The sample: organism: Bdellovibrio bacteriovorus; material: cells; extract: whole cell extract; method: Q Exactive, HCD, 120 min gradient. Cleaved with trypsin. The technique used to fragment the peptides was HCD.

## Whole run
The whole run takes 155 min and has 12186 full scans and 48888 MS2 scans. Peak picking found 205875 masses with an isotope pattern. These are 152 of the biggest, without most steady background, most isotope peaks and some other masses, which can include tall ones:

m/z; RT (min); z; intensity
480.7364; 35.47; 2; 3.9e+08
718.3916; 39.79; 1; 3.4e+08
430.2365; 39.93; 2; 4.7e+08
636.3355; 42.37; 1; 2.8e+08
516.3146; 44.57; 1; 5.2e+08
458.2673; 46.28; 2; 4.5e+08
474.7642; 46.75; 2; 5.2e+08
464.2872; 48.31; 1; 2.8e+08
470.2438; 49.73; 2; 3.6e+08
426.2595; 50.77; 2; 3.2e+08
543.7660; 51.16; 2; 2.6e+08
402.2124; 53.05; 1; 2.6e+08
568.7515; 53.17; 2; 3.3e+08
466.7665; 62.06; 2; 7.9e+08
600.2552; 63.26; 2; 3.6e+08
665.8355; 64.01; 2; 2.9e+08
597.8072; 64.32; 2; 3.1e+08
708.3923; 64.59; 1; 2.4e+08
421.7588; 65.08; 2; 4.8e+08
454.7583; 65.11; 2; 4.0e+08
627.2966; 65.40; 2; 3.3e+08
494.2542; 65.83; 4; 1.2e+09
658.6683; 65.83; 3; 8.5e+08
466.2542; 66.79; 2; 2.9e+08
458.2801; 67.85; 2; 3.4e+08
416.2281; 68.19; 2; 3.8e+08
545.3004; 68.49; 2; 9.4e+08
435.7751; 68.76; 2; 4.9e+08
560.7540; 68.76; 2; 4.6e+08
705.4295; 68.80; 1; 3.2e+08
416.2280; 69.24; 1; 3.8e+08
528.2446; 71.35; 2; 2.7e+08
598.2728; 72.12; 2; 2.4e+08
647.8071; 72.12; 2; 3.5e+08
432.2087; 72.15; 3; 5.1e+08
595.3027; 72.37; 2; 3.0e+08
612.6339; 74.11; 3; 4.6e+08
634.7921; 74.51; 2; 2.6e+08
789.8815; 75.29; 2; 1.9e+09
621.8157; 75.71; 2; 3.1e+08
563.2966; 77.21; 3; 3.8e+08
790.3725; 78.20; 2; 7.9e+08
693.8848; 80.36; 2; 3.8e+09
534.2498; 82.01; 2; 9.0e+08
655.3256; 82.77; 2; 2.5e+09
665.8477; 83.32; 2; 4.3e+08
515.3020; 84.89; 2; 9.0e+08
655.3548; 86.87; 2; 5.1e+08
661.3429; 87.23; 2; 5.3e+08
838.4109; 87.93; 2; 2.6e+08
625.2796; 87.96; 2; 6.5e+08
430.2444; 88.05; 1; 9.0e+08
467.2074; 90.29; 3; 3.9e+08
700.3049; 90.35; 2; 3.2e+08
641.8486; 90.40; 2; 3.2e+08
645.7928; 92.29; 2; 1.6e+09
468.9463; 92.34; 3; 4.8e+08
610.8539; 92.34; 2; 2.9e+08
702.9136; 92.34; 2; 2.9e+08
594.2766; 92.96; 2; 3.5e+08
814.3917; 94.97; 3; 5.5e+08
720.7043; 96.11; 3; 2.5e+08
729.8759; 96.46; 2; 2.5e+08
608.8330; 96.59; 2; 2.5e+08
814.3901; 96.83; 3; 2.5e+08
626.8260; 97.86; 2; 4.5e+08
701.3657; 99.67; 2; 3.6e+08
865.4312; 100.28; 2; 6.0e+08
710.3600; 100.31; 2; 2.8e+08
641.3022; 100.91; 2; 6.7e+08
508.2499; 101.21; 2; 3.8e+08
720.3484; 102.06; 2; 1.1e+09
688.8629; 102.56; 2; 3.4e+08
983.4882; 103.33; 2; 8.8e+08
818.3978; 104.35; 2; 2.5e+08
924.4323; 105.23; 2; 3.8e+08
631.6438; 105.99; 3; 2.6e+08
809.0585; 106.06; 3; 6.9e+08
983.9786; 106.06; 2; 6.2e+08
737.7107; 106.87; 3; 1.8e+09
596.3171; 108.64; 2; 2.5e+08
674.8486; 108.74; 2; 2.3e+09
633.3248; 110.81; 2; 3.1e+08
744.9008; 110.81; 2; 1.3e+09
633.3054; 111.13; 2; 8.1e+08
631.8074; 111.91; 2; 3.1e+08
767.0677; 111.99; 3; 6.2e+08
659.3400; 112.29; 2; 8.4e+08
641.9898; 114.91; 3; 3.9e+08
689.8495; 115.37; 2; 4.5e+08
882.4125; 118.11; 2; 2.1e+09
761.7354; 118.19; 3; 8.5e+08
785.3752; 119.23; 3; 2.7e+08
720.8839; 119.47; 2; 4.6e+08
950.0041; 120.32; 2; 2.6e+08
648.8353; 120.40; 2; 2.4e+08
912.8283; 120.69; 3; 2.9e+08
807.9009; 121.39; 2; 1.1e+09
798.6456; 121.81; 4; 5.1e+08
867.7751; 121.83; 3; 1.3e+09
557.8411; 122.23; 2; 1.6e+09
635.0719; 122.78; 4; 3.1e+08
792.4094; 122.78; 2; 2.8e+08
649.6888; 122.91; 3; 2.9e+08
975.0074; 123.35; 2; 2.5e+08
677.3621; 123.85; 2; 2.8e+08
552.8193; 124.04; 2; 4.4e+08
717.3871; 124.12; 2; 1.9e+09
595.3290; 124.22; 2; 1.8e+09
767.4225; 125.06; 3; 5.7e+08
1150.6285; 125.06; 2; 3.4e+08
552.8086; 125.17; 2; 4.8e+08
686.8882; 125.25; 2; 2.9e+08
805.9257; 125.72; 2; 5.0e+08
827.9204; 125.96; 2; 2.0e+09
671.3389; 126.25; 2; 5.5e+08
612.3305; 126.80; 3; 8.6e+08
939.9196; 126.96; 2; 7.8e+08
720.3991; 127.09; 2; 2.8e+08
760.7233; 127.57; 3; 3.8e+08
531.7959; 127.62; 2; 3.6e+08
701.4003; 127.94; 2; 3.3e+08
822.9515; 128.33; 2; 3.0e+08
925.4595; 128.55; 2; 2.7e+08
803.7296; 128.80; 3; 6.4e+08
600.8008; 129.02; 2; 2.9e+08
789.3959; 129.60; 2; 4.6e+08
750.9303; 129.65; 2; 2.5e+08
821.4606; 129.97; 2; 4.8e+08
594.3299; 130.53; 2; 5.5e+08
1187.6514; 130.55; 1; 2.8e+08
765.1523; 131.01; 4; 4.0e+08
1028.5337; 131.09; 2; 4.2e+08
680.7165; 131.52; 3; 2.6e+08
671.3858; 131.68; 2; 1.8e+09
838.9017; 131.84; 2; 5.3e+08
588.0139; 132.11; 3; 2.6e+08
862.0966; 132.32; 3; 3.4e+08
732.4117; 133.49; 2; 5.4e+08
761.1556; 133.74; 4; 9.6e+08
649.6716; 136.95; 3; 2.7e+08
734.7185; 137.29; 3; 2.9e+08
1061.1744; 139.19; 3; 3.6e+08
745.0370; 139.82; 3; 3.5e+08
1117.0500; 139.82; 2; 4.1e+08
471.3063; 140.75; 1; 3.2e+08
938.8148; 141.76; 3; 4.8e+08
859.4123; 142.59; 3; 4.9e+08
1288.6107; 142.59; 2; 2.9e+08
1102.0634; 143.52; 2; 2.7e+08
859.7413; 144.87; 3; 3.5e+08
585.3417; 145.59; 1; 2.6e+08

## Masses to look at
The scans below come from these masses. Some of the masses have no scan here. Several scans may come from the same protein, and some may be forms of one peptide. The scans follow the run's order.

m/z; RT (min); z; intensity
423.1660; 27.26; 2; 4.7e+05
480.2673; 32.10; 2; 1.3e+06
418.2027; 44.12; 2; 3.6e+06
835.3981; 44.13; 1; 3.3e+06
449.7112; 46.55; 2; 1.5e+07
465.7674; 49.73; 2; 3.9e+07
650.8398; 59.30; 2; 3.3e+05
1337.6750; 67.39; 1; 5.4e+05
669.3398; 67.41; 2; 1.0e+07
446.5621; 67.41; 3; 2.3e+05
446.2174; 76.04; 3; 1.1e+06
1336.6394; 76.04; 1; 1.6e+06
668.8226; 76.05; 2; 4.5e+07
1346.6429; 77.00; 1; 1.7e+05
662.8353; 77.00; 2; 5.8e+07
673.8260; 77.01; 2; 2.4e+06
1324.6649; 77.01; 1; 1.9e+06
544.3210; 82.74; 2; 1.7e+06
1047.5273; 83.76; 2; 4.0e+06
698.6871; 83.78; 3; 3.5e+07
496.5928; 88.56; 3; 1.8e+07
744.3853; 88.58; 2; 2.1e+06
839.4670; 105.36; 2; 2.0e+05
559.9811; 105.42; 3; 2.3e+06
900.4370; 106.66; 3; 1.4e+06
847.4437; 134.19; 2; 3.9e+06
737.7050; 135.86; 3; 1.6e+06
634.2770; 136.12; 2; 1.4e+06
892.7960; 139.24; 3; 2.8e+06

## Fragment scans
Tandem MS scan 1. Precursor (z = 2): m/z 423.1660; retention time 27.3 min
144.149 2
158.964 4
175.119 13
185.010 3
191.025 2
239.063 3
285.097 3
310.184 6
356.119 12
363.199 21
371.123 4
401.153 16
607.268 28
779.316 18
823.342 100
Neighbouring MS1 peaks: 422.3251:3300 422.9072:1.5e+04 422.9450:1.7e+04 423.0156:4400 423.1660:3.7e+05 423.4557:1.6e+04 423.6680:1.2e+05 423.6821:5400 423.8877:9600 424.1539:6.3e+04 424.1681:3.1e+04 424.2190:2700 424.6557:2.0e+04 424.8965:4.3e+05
Annotated peaks: nothing assigned
Match: no peptide assigned

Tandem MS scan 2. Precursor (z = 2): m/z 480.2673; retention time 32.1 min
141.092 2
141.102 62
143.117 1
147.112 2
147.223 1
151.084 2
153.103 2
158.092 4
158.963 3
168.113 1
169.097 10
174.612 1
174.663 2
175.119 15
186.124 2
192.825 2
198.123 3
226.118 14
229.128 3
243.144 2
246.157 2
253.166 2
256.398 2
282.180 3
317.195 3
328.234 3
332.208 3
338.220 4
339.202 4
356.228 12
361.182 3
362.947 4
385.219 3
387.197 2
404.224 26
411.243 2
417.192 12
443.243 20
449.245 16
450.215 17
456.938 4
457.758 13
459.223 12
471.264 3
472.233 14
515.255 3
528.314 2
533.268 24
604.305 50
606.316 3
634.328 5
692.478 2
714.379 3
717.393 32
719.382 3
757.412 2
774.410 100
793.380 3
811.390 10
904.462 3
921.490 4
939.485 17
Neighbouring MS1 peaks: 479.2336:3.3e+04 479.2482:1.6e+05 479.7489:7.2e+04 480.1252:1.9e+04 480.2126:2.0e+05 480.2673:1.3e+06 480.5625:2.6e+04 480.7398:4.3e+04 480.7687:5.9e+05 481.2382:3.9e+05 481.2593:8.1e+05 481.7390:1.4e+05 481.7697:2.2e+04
Annotated peaks: 158.092 is y1-NH3, 175.119 is y1, 226.118 is b2-NH3, 229.128 is y2-NH3, 243.144 is b2, 246.157 is y2, 317.195 is y3, 471.264 is p-H2O++, 714.379 is b7, 717.393 is y7
Match: NKVTAEAAR
Estimated probability: 0.25
Other possibilities: -
Source protein: Chaperone protein ClpB (clpB, Q6MIV0), if the peptide is right

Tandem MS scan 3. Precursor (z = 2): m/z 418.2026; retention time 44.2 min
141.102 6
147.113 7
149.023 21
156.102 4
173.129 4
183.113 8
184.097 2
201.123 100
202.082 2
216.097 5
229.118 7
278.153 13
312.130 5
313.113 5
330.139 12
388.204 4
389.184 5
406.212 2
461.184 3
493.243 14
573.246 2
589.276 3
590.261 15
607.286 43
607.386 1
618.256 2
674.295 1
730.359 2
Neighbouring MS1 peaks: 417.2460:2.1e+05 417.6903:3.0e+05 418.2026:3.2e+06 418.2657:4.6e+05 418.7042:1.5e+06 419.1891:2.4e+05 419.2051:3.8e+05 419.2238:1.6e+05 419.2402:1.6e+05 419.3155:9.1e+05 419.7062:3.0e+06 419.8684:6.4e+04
Annotated peaks: 147.113 is y1, 201.123 is a2, 202.082 is internal NS, 216.097 is internal SQ, 229.118 is b2, 278.153 is y2, 312.130 is internal NSQ-H2O, 330.139 is internal NSQ, 388.204 is y3-H2O, 389.184 is y3-NH3, 406.212 is y3, 461.184 is internal NSQM, 493.243 is y4, 589.276 is y5-H2O, 590.261 is y5-NH3, 607.286 is y5
Match: DLNSQMK
Estimated probability: 0.99
Other possibilities: -
Source protein: ATP synthase subunit b (atpF, Q6MGM2)

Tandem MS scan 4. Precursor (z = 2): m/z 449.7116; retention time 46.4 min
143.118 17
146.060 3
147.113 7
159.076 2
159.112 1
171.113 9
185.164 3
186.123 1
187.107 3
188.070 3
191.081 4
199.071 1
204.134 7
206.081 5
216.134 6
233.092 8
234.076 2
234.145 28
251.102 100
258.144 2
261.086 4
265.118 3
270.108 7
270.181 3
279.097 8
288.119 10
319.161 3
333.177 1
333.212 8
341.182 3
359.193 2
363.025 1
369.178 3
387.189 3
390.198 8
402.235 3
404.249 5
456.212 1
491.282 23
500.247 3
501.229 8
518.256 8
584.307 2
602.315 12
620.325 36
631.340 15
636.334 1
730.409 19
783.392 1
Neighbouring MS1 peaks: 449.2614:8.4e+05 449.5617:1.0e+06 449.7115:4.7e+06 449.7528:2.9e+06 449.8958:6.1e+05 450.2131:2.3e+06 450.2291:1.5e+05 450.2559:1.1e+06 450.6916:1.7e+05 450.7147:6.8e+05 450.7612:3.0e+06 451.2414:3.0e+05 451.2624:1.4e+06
Annotated peaks: 143.118 is internal AV-CO, 147.113 is y1, 159.076 is internal SA, 159.112 is internal VS-CO, 171.113 is internal AV, 187.107 is internal VS, 216.134 is y2-H2O, 234.145 is y2, 251.102 is a2, 258.144 is internal SAV, 261.086 is b2-H2O, 270.108 is internal ESA-H2O, 279.097 is b2, 288.119 is internal ESA, 333.212 is y3, 387.189 is internal ESAV, 404.249 is y4, 491.282 is y5, 602.315 is y6-H2O, 620.325 is y6, 783.392 is y7
Match: DYESAVSK
Estimated probability: 0.99
Other possibilities: -
Source protein: ATP synthase subunit b (atpF, Q6MGM2)

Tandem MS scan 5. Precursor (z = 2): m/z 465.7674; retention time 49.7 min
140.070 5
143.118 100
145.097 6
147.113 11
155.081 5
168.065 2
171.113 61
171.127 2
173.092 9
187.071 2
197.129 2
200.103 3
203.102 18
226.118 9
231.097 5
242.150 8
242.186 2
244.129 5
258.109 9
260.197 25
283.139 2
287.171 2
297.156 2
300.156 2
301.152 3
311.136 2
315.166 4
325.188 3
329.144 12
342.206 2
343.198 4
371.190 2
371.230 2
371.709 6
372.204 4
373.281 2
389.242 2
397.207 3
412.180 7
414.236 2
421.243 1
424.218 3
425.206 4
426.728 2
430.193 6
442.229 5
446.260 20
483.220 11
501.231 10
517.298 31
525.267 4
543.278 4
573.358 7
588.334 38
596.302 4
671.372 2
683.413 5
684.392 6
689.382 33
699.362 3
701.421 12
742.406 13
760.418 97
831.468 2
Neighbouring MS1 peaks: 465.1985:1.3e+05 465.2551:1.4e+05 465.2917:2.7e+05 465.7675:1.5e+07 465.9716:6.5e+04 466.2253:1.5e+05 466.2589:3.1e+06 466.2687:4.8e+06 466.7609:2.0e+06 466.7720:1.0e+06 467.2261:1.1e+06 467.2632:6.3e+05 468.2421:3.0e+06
Annotated peaks: 143.118 is a2, 145.097 is internal AT-CO, 147.113 is y1, 155.081 is internal AT-H2O, 171.113 is b2, 173.092 is internal AT, 187.071 is internal GE, 200.103 is internal AAG, 226.118 is internal ATA-H2O, 242.150 is b3, 242.186 is y2-H2O, 244.129 is internal ATA, 258.109 is internal AGE, 260.197 is y2, 300.156 is internal GEL, 301.152 is internal TAAG, 315.166 is internal ATAA, 325.188 is b4-H2O, 329.144 is internal AAGE, 343.198 is b4, 371.190 is internal AGEL, 371.230 is y3-H2O, 371.709 is y8-H2O++, 372.204 is y8-NH3++, 389.242 is y3, 414.236 is b5, 421.243 is y9-H2O++, 446.260 is y4, 517.298 is y5, 588.334 is y6, 671.372 is y7-H2O, 689.382 is y7, 742.406 is y8-H2O, 760.418 is y8
Match: AVATAAGELK
Estimated probability: 0.99
Other possibilities: -
Source protein: ATP synthase subunit b (atpF, Q6MGM2)

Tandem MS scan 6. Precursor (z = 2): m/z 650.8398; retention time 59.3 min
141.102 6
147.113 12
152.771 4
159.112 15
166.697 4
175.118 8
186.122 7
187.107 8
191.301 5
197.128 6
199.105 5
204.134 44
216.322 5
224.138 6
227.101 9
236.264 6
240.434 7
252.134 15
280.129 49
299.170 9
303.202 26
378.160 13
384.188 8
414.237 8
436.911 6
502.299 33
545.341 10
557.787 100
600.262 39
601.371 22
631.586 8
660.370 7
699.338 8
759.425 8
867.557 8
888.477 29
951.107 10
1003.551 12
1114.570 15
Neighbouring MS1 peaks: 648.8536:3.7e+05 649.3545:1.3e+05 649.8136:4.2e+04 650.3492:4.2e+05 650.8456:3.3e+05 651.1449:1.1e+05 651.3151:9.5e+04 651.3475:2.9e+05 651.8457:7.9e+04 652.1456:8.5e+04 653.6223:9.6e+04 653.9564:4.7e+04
Annotated peaks: 159.112 is a2, 175.118 is y1, 187.107 is b2, 545.341 is y4, 557.787 is y9++, 660.370 is y5, 759.425 is y6, 888.477 is y7, 1114.570 is y9
Match: SVPEEVDKIER
Estimated probability: 0.99
Other possibilities: -
Source protein: Chaperone protein ClpB (clpB, Q6MIV0)

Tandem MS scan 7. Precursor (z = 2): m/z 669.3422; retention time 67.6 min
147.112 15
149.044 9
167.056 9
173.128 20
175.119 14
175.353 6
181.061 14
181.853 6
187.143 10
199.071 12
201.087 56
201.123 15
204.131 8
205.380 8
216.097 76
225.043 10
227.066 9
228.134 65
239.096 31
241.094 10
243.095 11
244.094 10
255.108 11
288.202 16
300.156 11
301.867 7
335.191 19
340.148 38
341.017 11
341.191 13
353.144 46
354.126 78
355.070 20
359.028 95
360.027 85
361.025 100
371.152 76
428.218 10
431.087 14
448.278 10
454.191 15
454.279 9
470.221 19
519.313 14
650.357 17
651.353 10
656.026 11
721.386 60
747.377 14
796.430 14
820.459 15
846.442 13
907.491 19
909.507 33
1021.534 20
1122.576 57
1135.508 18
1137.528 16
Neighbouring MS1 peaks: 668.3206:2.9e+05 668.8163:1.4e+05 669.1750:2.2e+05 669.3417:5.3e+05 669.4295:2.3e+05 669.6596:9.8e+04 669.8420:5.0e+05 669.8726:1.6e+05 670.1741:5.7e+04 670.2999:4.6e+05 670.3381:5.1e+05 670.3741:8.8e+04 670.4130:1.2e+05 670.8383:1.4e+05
Annotated peaks: 147.112 is y1, 199.071 is b2-NH3, 216.097 is b2, 335.191 is y3, 448.278 is y4, 519.313 is y5, 650.357 is y6, 721.386 is y7, 820.459 is y8, 907.491 is y9, 1021.534 is y10, 1122.576 is y11
Match: SQTNSVAMAITSK
Estimated probability: 0.99
Other possibilities: -
Source protein: ATP synthase subunit b (atpF, Q6MGM2)

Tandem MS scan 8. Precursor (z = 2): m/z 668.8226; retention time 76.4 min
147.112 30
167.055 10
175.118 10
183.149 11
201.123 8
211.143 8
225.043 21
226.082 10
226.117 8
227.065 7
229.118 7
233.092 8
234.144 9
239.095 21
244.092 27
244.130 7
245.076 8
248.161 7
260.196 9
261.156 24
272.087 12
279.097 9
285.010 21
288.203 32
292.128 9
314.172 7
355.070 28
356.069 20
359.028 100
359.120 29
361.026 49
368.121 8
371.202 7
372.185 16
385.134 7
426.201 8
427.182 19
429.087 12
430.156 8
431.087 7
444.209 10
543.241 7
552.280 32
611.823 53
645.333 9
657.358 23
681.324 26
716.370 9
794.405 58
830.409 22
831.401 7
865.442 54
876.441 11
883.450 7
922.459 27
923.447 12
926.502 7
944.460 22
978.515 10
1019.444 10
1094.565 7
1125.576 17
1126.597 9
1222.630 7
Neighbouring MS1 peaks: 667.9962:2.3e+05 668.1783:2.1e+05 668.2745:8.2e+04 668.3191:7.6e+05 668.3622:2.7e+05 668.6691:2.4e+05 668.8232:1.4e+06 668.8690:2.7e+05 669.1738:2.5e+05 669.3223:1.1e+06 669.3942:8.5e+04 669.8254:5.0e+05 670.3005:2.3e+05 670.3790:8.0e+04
Annotated peaks: 147.112 is y1, 226.082 is b3-H2O, 244.092 is b3, 244.130 is y2-NH3, 261.156 is y2, 314.172 is internal ALE, 359.120 is b4, 371.202 is y3-H2O, 372.185 is y3-NH3, 543.241 is b6, 552.280 is y4, 681.324 is y5, 794.405 is y6, 865.442 is y7
Match: GGEDLALEYQNK
Estimated probability: 0.99
Other possibilities: -
Source protein: ATP synthase subunit b (atpF, Q6MGM2)

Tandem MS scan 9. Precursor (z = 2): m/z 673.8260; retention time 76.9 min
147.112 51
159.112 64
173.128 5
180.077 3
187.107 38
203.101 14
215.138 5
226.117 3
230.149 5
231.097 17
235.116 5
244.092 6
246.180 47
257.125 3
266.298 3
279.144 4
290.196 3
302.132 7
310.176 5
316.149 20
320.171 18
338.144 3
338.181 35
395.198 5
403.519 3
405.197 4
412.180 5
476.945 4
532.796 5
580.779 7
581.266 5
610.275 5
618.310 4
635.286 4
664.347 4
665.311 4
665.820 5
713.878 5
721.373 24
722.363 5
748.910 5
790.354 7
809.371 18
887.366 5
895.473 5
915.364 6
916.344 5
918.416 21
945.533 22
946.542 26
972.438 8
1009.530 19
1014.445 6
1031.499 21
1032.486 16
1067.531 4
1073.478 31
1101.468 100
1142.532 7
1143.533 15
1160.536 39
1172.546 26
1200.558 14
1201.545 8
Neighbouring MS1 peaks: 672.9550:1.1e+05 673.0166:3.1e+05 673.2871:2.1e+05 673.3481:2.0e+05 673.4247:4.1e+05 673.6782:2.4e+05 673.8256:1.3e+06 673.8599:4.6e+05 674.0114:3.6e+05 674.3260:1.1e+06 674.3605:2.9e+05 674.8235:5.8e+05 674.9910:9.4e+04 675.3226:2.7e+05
Annotated peaks: 147.112 is y1, 159.112 is a2, 187.107 is b2, 246.180 is y2, 316.149 is b3, 580.779 is y9++, 665.311 is p-NH3++, 790.354 is y6, 809.371 is b7, 918.416 is y7, 972.438 is b8, 1031.499 is y8, 1073.478 is a9, 1101.468 is b9, 1142.532 is y9-H2O, 1143.533 is y9-NH3, 1160.536 is y9
Match: SVELQTEYEVK with a sodium ion in place of a proton (+21.982 Da); the site is not settled
Estimated probability: 0.90
Other possibilities: -
Source protein: ATP synthase subunit b (atpF, Q6MGM2)

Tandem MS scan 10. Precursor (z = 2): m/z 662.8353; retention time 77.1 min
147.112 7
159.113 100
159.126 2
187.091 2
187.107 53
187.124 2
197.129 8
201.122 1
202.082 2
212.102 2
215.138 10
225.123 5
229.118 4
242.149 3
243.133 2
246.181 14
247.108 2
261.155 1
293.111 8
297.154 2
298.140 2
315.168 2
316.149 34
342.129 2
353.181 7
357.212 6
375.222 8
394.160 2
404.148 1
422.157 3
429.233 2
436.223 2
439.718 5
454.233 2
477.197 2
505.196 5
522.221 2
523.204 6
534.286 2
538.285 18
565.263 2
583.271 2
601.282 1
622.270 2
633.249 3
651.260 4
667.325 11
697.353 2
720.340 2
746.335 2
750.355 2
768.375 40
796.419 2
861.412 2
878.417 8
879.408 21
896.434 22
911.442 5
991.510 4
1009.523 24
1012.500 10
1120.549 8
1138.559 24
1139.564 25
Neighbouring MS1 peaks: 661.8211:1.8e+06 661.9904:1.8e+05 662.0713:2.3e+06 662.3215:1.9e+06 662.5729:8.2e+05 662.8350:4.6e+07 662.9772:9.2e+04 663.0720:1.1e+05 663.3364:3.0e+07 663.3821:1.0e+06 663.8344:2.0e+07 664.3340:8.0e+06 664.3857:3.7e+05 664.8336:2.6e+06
Relative to scan 9, this peptide measures about 21.98 Da lighter. Recurring here: scan 9's b2, b3, y1 and y2. Shifted by that mass: scan 9's y6 to 768.375, y7 to 896.434, y8 to 1009.523, y9 to 1138.559.
Annotated peaks: 147.112 is y1, 159.113 is a2, 187.107 is b2, 201.122 is internal VE-CO, 215.138 is internal EL-CO, 225.123 is internal EL-H2O, 229.118 is internal VE, 242.149 is internal LQ, 243.133 is internal EL, 246.181 is y2, 293.111 is internal EY, 298.140 is b3-H2O, 316.149 is b3, 357.212 is y3-H2O, 375.222 is y3, 394.160 is internal TEY, 422.157 is internal EYE, 429.233 is b4, 439.718 is y7-H2O++, 522.221 is internal QTEY, 523.204 is internal TEYE, 538.285 is y4, 667.325 is y5, 768.375 is y6, 878.417 is y7-H2O, 879.408 is y7-NH3, 896.434 is y7, 991.510 is y8-H2O, 1009.523 is y8, 1120.549 is y9-H2O, 1138.559 is y9, 1139.564 is y9 isotope
Match: SVELQTEYEVK
Estimated probability: 0.99
Other possibilities: -
Source protein: ATP synthase subunit b (atpF, Q6MGM2)

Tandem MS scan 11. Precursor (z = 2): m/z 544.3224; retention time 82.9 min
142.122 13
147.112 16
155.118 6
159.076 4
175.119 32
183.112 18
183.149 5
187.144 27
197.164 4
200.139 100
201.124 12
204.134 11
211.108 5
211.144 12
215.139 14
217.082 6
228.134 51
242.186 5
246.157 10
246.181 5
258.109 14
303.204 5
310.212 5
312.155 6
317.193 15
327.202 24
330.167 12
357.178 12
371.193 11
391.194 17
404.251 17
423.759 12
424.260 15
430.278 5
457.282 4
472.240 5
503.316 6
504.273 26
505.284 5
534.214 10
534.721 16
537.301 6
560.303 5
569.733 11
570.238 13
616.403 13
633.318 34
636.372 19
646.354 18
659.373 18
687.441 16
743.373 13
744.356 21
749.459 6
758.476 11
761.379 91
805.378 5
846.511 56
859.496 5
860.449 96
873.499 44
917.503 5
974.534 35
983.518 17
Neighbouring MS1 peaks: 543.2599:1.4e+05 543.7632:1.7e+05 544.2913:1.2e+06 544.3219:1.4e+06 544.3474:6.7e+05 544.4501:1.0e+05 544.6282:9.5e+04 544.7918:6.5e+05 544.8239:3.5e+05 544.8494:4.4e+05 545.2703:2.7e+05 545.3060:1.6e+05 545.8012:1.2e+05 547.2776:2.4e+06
Annotated peaks: 147.112 is y1, 187.144 is a2, 215.139 is b2, 246.181 is y2, 312.155 is b3-H2O, 330.167 is b3, 404.251 is y4, 472.240 is b5, 503.316 is y5, 616.403 is y6, 687.441 is y7, 758.476 is y8, 873.499 is y9
Match: ITDAALVSAVK
Estimated probability: 0.99
Other possibilities: -
Source protein: Chaperone protein ClpB (clpB, Q6MIV0)
Looks chimeric with: KIPLVFVSGK (2+, m/z 544.35): 204.134 is y2, 242.186 is b2, 537.301 is y5, 636.372 is y6, 749.459 is y7, 846.511 is y8

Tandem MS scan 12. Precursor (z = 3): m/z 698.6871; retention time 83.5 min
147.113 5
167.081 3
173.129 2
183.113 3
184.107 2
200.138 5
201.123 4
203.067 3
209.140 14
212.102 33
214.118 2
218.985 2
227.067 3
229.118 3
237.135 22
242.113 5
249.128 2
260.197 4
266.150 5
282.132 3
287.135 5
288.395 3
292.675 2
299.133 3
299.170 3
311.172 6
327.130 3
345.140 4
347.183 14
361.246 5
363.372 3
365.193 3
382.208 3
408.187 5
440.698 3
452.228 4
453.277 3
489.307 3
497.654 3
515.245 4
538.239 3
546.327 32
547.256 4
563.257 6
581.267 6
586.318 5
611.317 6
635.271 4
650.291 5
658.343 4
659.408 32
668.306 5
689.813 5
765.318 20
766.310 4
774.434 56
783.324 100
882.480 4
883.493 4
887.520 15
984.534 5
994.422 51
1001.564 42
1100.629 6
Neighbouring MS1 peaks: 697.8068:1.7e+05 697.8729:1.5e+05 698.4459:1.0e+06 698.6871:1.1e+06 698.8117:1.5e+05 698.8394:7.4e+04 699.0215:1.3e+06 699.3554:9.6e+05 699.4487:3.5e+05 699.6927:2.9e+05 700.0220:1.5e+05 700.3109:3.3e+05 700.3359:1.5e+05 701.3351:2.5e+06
Annotated peaks: 147.113 is y1, 184.107 is internal PN-CO, 201.123 is internal ID-CO, 203.067 is internal SD, 209.140 is a2, 212.102 is internal PN, 214.118 is internal NV, 229.118 is internal ID, 237.135 is b2, 260.197 is y2, 282.132 is b5-H2O++, 287.135 is internal GQT, 299.170 is internal IGQ, 311.172 is internal PNV, 327.130 is internal DPN, 345.140 is internal QSE, 347.183 is b3-H2O, 361.246 is y3, 365.193 is b3, 440.698 is b8++, 452.228 is b4, 489.307 is y4, 538.239 is b10-H2O++, 546.327 is y5, 547.256 is b10++, 563.257 is b5-H2O, 581.267 is b5, 650.291 is b6-H2O, 659.408 is y6, 668.306 is b6, 765.318 is b7-H2O, 766.310 is b7-NH3, 774.434 is y7, 783.324 is b7, 887.520 is y8, 984.534 is y9-NH3, 994.422 is b9, 1001.564 is y9, 1100.629 is y10
Match: HVQSESDPNVNIDIGQTIK
Estimated probability: 0.99
Other possibilities: -
Source protein: Putative membrane protein (Bd2674, Q6MJU4)

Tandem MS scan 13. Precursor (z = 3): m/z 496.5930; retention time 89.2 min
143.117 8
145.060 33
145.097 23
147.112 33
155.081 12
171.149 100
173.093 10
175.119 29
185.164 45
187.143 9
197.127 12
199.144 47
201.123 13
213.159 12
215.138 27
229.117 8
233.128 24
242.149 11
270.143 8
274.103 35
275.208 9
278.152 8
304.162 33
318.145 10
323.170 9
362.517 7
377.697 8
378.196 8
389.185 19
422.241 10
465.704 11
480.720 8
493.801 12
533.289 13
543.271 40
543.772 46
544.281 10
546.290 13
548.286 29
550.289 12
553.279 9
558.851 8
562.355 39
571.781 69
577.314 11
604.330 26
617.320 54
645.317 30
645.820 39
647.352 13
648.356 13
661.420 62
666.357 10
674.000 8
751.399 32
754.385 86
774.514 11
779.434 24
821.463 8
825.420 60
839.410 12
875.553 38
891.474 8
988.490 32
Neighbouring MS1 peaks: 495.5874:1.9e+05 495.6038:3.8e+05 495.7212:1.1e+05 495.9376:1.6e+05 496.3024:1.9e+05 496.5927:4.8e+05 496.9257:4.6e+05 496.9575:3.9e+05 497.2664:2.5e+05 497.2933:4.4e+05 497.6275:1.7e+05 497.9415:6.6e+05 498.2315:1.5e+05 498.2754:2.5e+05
Annotated peaks: 171.149 is a2, 175.119 is y1, 199.144 is b2, 304.162 is y2, 318.145 is internal GPY, 377.697 is y6++, 389.185 is internal GPYA, 543.271 is y9++, 543.772 is y9++ isotope, 546.290 is y4, 571.781 is y10++, 617.320 is y5, 645.317 is y11++, 645.820 is y11++ isotope, 754.385 is y6, 825.420 is y7, 988.490 is y8
Match: VVFGPYAHALEER
Estimated probability: 0.99
Other possibilities: -
Source protein: ATP synthase subunit b (atpF, Q6MGM2)

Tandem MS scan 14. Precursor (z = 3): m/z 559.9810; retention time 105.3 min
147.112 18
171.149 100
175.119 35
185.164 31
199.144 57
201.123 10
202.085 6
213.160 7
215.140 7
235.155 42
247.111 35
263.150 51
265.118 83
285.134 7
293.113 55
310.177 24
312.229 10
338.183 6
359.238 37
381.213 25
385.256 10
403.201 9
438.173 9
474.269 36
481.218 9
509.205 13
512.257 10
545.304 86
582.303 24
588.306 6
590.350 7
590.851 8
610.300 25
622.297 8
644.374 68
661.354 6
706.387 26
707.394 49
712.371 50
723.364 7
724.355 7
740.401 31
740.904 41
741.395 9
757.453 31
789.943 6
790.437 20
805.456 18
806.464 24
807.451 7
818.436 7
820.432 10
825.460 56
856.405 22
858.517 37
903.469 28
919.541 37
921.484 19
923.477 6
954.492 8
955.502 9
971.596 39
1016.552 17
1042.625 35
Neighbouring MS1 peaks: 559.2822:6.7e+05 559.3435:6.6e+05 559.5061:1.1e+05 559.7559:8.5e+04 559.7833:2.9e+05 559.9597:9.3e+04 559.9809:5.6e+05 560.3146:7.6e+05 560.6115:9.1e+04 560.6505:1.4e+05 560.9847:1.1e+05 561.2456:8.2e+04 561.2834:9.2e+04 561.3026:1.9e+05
Annotated peaks: 171.149 is a2, 175.119 is y1, 185.164 is internal IV-CO, 199.144 is b2, 213.160 is internal IV, 215.140 is internal LT, 359.238 is y3, 438.173 is internal GQDH, 474.269 is y4, 545.304 is y5, 590.350 is y11++, 590.851 is y11++ isotope, 644.374 is y6, 740.401 is y14++, 740.904 is y14++ isotope, 757.453 is y7, 789.943 is y15++, 820.432 is b8, 858.517 is y8, 903.469 is b9-H2O, 921.484 is b9, 971.596 is y9, 1016.552 is b10-H2O, 1042.625 is y10
Match: VVGQDHALTIVADAIR
Estimated probability: 0.99
Other possibilities: -
Source protein: Chaperone protein ClpB (clpB, Q6MIV0)

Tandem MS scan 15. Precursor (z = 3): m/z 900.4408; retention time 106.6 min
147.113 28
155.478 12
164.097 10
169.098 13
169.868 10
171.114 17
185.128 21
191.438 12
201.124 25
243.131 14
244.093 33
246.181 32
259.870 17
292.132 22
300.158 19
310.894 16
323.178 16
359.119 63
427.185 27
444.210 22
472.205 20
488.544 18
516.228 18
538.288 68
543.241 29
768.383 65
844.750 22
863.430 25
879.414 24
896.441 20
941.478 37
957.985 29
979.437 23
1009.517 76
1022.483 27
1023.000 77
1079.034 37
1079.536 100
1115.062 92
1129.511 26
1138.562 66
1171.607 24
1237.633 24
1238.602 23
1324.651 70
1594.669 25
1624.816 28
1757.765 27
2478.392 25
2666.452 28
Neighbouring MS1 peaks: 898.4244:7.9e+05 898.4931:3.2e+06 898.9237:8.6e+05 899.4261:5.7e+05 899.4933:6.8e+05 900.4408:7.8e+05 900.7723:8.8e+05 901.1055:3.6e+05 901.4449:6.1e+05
Relative to scan 8, this peptide measures about 1362.67 Da heavier. Shared peaks include that scan's b3, b4, b6 and y1.
Annotated peaks: 147.113 is y1, 185.128 is internal LA, 244.093 is b3, 246.181 is y2, 292.132 is internal YQ, 359.119 is b4, 444.210 is a5, 472.205 is b5, 538.288 is y4, 543.241 is b6, 768.383 is y6, 879.414 is y7-NH3, 896.441 is y7, 957.985 is y15++, 1009.517 is y8, 1022.483 is y16++, 1079.034 is y17++, 1138.562 is y9, 1237.633 is y10, 1324.651 is y11
Match: GGEDLALEYQNK[Carbamidomethyl]SVELQTEYEVK
Estimated probability: 0.70
Other possibilities: -
Source protein: ATP synthase subunit b (atpF, Q6MGM2), if the peptide is right

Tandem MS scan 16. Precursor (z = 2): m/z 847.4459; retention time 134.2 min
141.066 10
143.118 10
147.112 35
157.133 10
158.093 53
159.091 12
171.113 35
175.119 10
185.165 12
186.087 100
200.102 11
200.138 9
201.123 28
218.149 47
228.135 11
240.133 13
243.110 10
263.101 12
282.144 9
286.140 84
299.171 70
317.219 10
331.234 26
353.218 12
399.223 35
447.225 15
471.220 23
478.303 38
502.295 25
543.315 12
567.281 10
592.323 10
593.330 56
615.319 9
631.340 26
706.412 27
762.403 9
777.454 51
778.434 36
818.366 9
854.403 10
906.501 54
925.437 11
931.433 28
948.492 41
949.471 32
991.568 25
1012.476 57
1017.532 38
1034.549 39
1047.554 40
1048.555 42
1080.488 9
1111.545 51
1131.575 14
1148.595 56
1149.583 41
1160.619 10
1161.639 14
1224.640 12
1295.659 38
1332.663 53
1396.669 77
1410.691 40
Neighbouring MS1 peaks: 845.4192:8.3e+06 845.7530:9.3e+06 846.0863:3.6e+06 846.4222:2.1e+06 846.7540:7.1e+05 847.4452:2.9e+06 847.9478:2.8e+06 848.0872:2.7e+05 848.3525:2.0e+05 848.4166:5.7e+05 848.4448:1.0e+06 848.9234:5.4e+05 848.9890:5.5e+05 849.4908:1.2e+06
Annotated peaks: 143.118 is a2, 147.112 is y1, 171.113 is b2, 200.138 is y2-H2O, 201.123 is y2-NH3, 218.149 is y2, 286.140 is internal GID, 331.234 is y3, 399.223 is b4, 447.225 is internal AIDF, 478.303 is y4, 593.330 is y5, 706.412 is y6, 762.403 is y13++, 777.454 is y7, 906.501 is y8, 1017.532 is y9-NH3, 1034.549 is y9, 1131.575 is y10-NH3, 1148.595 is y10, 1295.659 is y11, 1410.691 is y12
Match: IGIDFNQEAIDFLAK
Estimated probability: 0.99
Other possibilities: -
Source protein: Chaperone protein ClpB (clpB, Q6MIV0)
Looks chimeric with: NAIGDIVSM[Oxidation]FEANGLK (2+, m/z 847.92): 186.087 is b2, 299.171 is b3, 317.219 is y3, 471.220 is b5, 502.295 is y5, 631.340 is y6, 1012.476 is y9, 1111.545 is y10, 1396.669 is y13

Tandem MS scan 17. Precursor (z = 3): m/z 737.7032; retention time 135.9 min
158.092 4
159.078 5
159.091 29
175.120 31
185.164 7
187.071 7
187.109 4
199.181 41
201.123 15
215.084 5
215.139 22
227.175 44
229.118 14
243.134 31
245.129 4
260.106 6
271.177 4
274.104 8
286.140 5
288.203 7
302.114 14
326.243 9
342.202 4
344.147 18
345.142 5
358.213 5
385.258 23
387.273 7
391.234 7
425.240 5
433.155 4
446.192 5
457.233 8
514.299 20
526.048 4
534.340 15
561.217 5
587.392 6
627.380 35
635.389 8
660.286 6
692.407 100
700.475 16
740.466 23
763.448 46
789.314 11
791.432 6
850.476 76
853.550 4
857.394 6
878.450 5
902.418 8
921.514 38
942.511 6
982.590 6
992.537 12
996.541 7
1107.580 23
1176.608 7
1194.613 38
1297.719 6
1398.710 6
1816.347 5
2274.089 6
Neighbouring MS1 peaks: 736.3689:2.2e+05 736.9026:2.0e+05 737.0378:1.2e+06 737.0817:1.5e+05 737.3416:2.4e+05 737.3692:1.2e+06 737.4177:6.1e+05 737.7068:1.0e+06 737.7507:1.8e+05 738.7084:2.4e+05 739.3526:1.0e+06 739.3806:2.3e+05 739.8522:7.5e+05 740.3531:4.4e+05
Annotated peaks: 158.092 is y1-NH3, 159.078 is internal AS, 159.091 is imm W, 175.120 is y1, 187.071 is internal GE, 199.181 is internal LI-CO, 201.123 is internal IS, 215.139 is internal EL-CO, 227.175 is internal LI, 229.118 is internal VE, 243.134 is internal EL, 260.106 is b3, 271.177 is y2-NH3, 274.104 is internal SGE, 288.203 is y2, 302.114 is internal WD, 342.202 is internal VEL, 344.147 is internal DVE, 345.142 is internal SGEA, 387.273 is y3, 433.155 is internal MWD, 446.192 is b4, 457.233 is internal DVEL, 534.340 is y4, 561.217 is b5, 635.389 is y5, 660.286 is b6, 692.407 is y6, 763.448 is y7, 789.314 is b7, 850.476 is y8, 902.418 is b8, 921.514 is y9, 1107.580 is y11, 1176.608 is y12-H2O, 1194.613 is y12
Match: GAMWDVELISGEASAGTFVIR with an M+2 precursor
Estimated probability: 0.99
Other possibilities: -
Source protein: Putative membrane protein (Bd2674, Q6MJU4)

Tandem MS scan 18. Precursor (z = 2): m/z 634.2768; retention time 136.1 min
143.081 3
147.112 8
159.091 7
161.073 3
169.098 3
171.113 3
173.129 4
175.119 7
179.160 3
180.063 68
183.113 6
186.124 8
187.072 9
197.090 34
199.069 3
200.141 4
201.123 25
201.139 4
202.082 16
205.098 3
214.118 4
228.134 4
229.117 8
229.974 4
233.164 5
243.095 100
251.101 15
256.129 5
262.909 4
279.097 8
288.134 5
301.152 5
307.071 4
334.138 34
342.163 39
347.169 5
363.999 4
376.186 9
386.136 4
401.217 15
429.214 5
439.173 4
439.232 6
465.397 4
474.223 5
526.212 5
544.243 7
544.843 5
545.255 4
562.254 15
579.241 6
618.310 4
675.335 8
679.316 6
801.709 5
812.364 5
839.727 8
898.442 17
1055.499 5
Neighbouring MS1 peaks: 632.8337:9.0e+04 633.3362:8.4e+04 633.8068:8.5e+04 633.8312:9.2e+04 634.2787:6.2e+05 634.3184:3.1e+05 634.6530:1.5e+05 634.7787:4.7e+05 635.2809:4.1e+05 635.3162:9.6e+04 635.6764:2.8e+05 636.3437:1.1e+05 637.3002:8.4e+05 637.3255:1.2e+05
Annotated peaks: nothing assigned
Match: unidentified

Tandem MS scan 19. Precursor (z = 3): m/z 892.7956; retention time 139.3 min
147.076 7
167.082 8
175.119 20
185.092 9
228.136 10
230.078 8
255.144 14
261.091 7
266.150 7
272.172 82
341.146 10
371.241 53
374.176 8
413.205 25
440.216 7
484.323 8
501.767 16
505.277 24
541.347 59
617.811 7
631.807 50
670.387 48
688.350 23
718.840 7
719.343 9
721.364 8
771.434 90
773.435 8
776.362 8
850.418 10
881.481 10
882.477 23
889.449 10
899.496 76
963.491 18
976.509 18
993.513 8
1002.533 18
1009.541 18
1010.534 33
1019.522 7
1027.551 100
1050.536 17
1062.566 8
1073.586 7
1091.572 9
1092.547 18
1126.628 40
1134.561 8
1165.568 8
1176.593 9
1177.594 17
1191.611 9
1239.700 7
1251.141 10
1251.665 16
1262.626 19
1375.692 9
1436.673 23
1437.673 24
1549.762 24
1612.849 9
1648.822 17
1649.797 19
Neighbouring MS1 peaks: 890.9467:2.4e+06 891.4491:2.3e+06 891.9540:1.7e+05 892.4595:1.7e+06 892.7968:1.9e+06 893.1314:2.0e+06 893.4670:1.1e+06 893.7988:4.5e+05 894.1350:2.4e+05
Annotated peaks: 147.076 is a2, 167.082 is internal SP-H2O, 175.119 is y1, 185.092 is internal SP, 228.136 is internal VQ, 255.144 is y2-NH3, 261.091 is internal ME, 272.172 is y2, 341.146 is b4-H2O, 371.241 is y3, 374.176 is internal LME, 413.205 is internal PSVE, 440.216 is b5-H2O, 484.323 is y4, 505.277 is y9-H2O++, 541.347 is y5, 670.387 is y6, 718.840 is b13++, 719.343 is b13++ isotope, 771.434 is y7, 881.481 is y8-H2O, 882.477 is y8-NH3, 899.496 is y8, 1009.541 is y9-H2O, 1010.534 is y9-NH3, 1027.551 is y9, 1126.628 is y10, 1176.593 is b11, 1177.594 is b11 isotope, 1239.700 is y11, 1251.141 is b23++, 1436.673 is b13, 1437.673 is b13 isotope, 1549.762 is b14, 1648.822 is b15
Match: SSPSVEPEHLLMELVQQTEGIVPR with an M+1 precursor
Estimated probability: 0.99
Other possibilities: -
Source protein: Chaperone protein ClpB (clpB, Q6MIV0)

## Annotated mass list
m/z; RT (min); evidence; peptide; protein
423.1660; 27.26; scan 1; unassigned; -
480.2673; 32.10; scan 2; NKVTAEAAR (only a guess); clpB, if the peptide is right
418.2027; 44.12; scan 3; DLNSQMK; atpF
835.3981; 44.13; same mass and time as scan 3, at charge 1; DLNSQMK; atpF
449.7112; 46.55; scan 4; DYESAVSK; atpF
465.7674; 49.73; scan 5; AVATAAGELK; atpF
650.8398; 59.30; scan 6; SVPEEVDKIER; clpB
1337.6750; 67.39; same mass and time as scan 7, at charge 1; SQTNSVAMAITSK; atpF
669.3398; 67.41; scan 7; SQTNSVAMAITSK; atpF
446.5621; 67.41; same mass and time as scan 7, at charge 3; SQTNSVAMAITSK; atpF
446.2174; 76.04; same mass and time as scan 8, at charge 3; GGEDLALEYQNK; atpF
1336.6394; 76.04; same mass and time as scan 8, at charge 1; GGEDLALEYQNK; atpF
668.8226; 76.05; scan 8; GGEDLALEYQNK; atpF
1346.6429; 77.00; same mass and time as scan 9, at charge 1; SVELQTEYEVK and a sodium ion in place of a proton (+21.982 Da), position not fixed by the fragments; atpF
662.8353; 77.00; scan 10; SVELQTEYEVK; atpF
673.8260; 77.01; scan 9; SVELQTEYEVK plus a sodium ion in place of a proton (+21.982 Da), site not determined; atpF
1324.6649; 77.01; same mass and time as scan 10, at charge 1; SVELQTEYEVK; atpF
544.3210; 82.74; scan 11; ITDAALVSAVK; clpB
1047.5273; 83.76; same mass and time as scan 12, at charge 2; HVQSESDPNVNIDIGQTIK; Putative membrane protein (Q6MJU4)
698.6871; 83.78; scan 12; HVQSESDPNVNIDIGQTIK; Putative membrane protein (Q6MJU4)
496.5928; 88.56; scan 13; VVFGPYAHALEER; atpF
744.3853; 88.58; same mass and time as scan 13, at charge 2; VVFGPYAHALEER; atpF
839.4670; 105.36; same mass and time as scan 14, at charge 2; VVGQDHALTIVADAIR; clpB
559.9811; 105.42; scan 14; VVGQDHALTIVADAIR; clpB
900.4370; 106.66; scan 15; GGEDLALEYQNK[Carbamidomethyl]SVELQTEYEVK (uncertain); atpF, if the peptide is right
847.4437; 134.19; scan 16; IGIDFNQEAIDFLAK; clpB
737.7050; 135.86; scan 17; GAMWDVELISGEASAGTFVIR with an M+2 precursor; Putative membrane protein (Q6MJU4)
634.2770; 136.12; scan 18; unassigned; -
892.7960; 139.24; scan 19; SSPSVEPEHLLMELVQQTEGIVPR with an M+1 precursor; clpB

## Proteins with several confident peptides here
- Scans 3, 4, 5, 7, 8, 9, 10 and 13: 7 peptides of ATP synthase subunit b (atpF, Q6MGM2). These scans cover residues 30-42, 48-70, 73-79, 92-99 and 118-140 of its 144 residues. Scan 15 may belong here too.
- Scans 6, 11, 14, 16 and 19: 5 peptides of Chaperone protein ClpB (clpB, Q6MIV0). These scans cover residues 20-43, 361-371, 403-413, 572-587 and 791-805 of its 855 residues. Scan 2 may belong here too.
- Scans 12 and 17: 2 peptides of Putative membrane protein (Bd2674, Q6MJU4). These scans cover residues 74-92 and 108-128 of its 140 residues.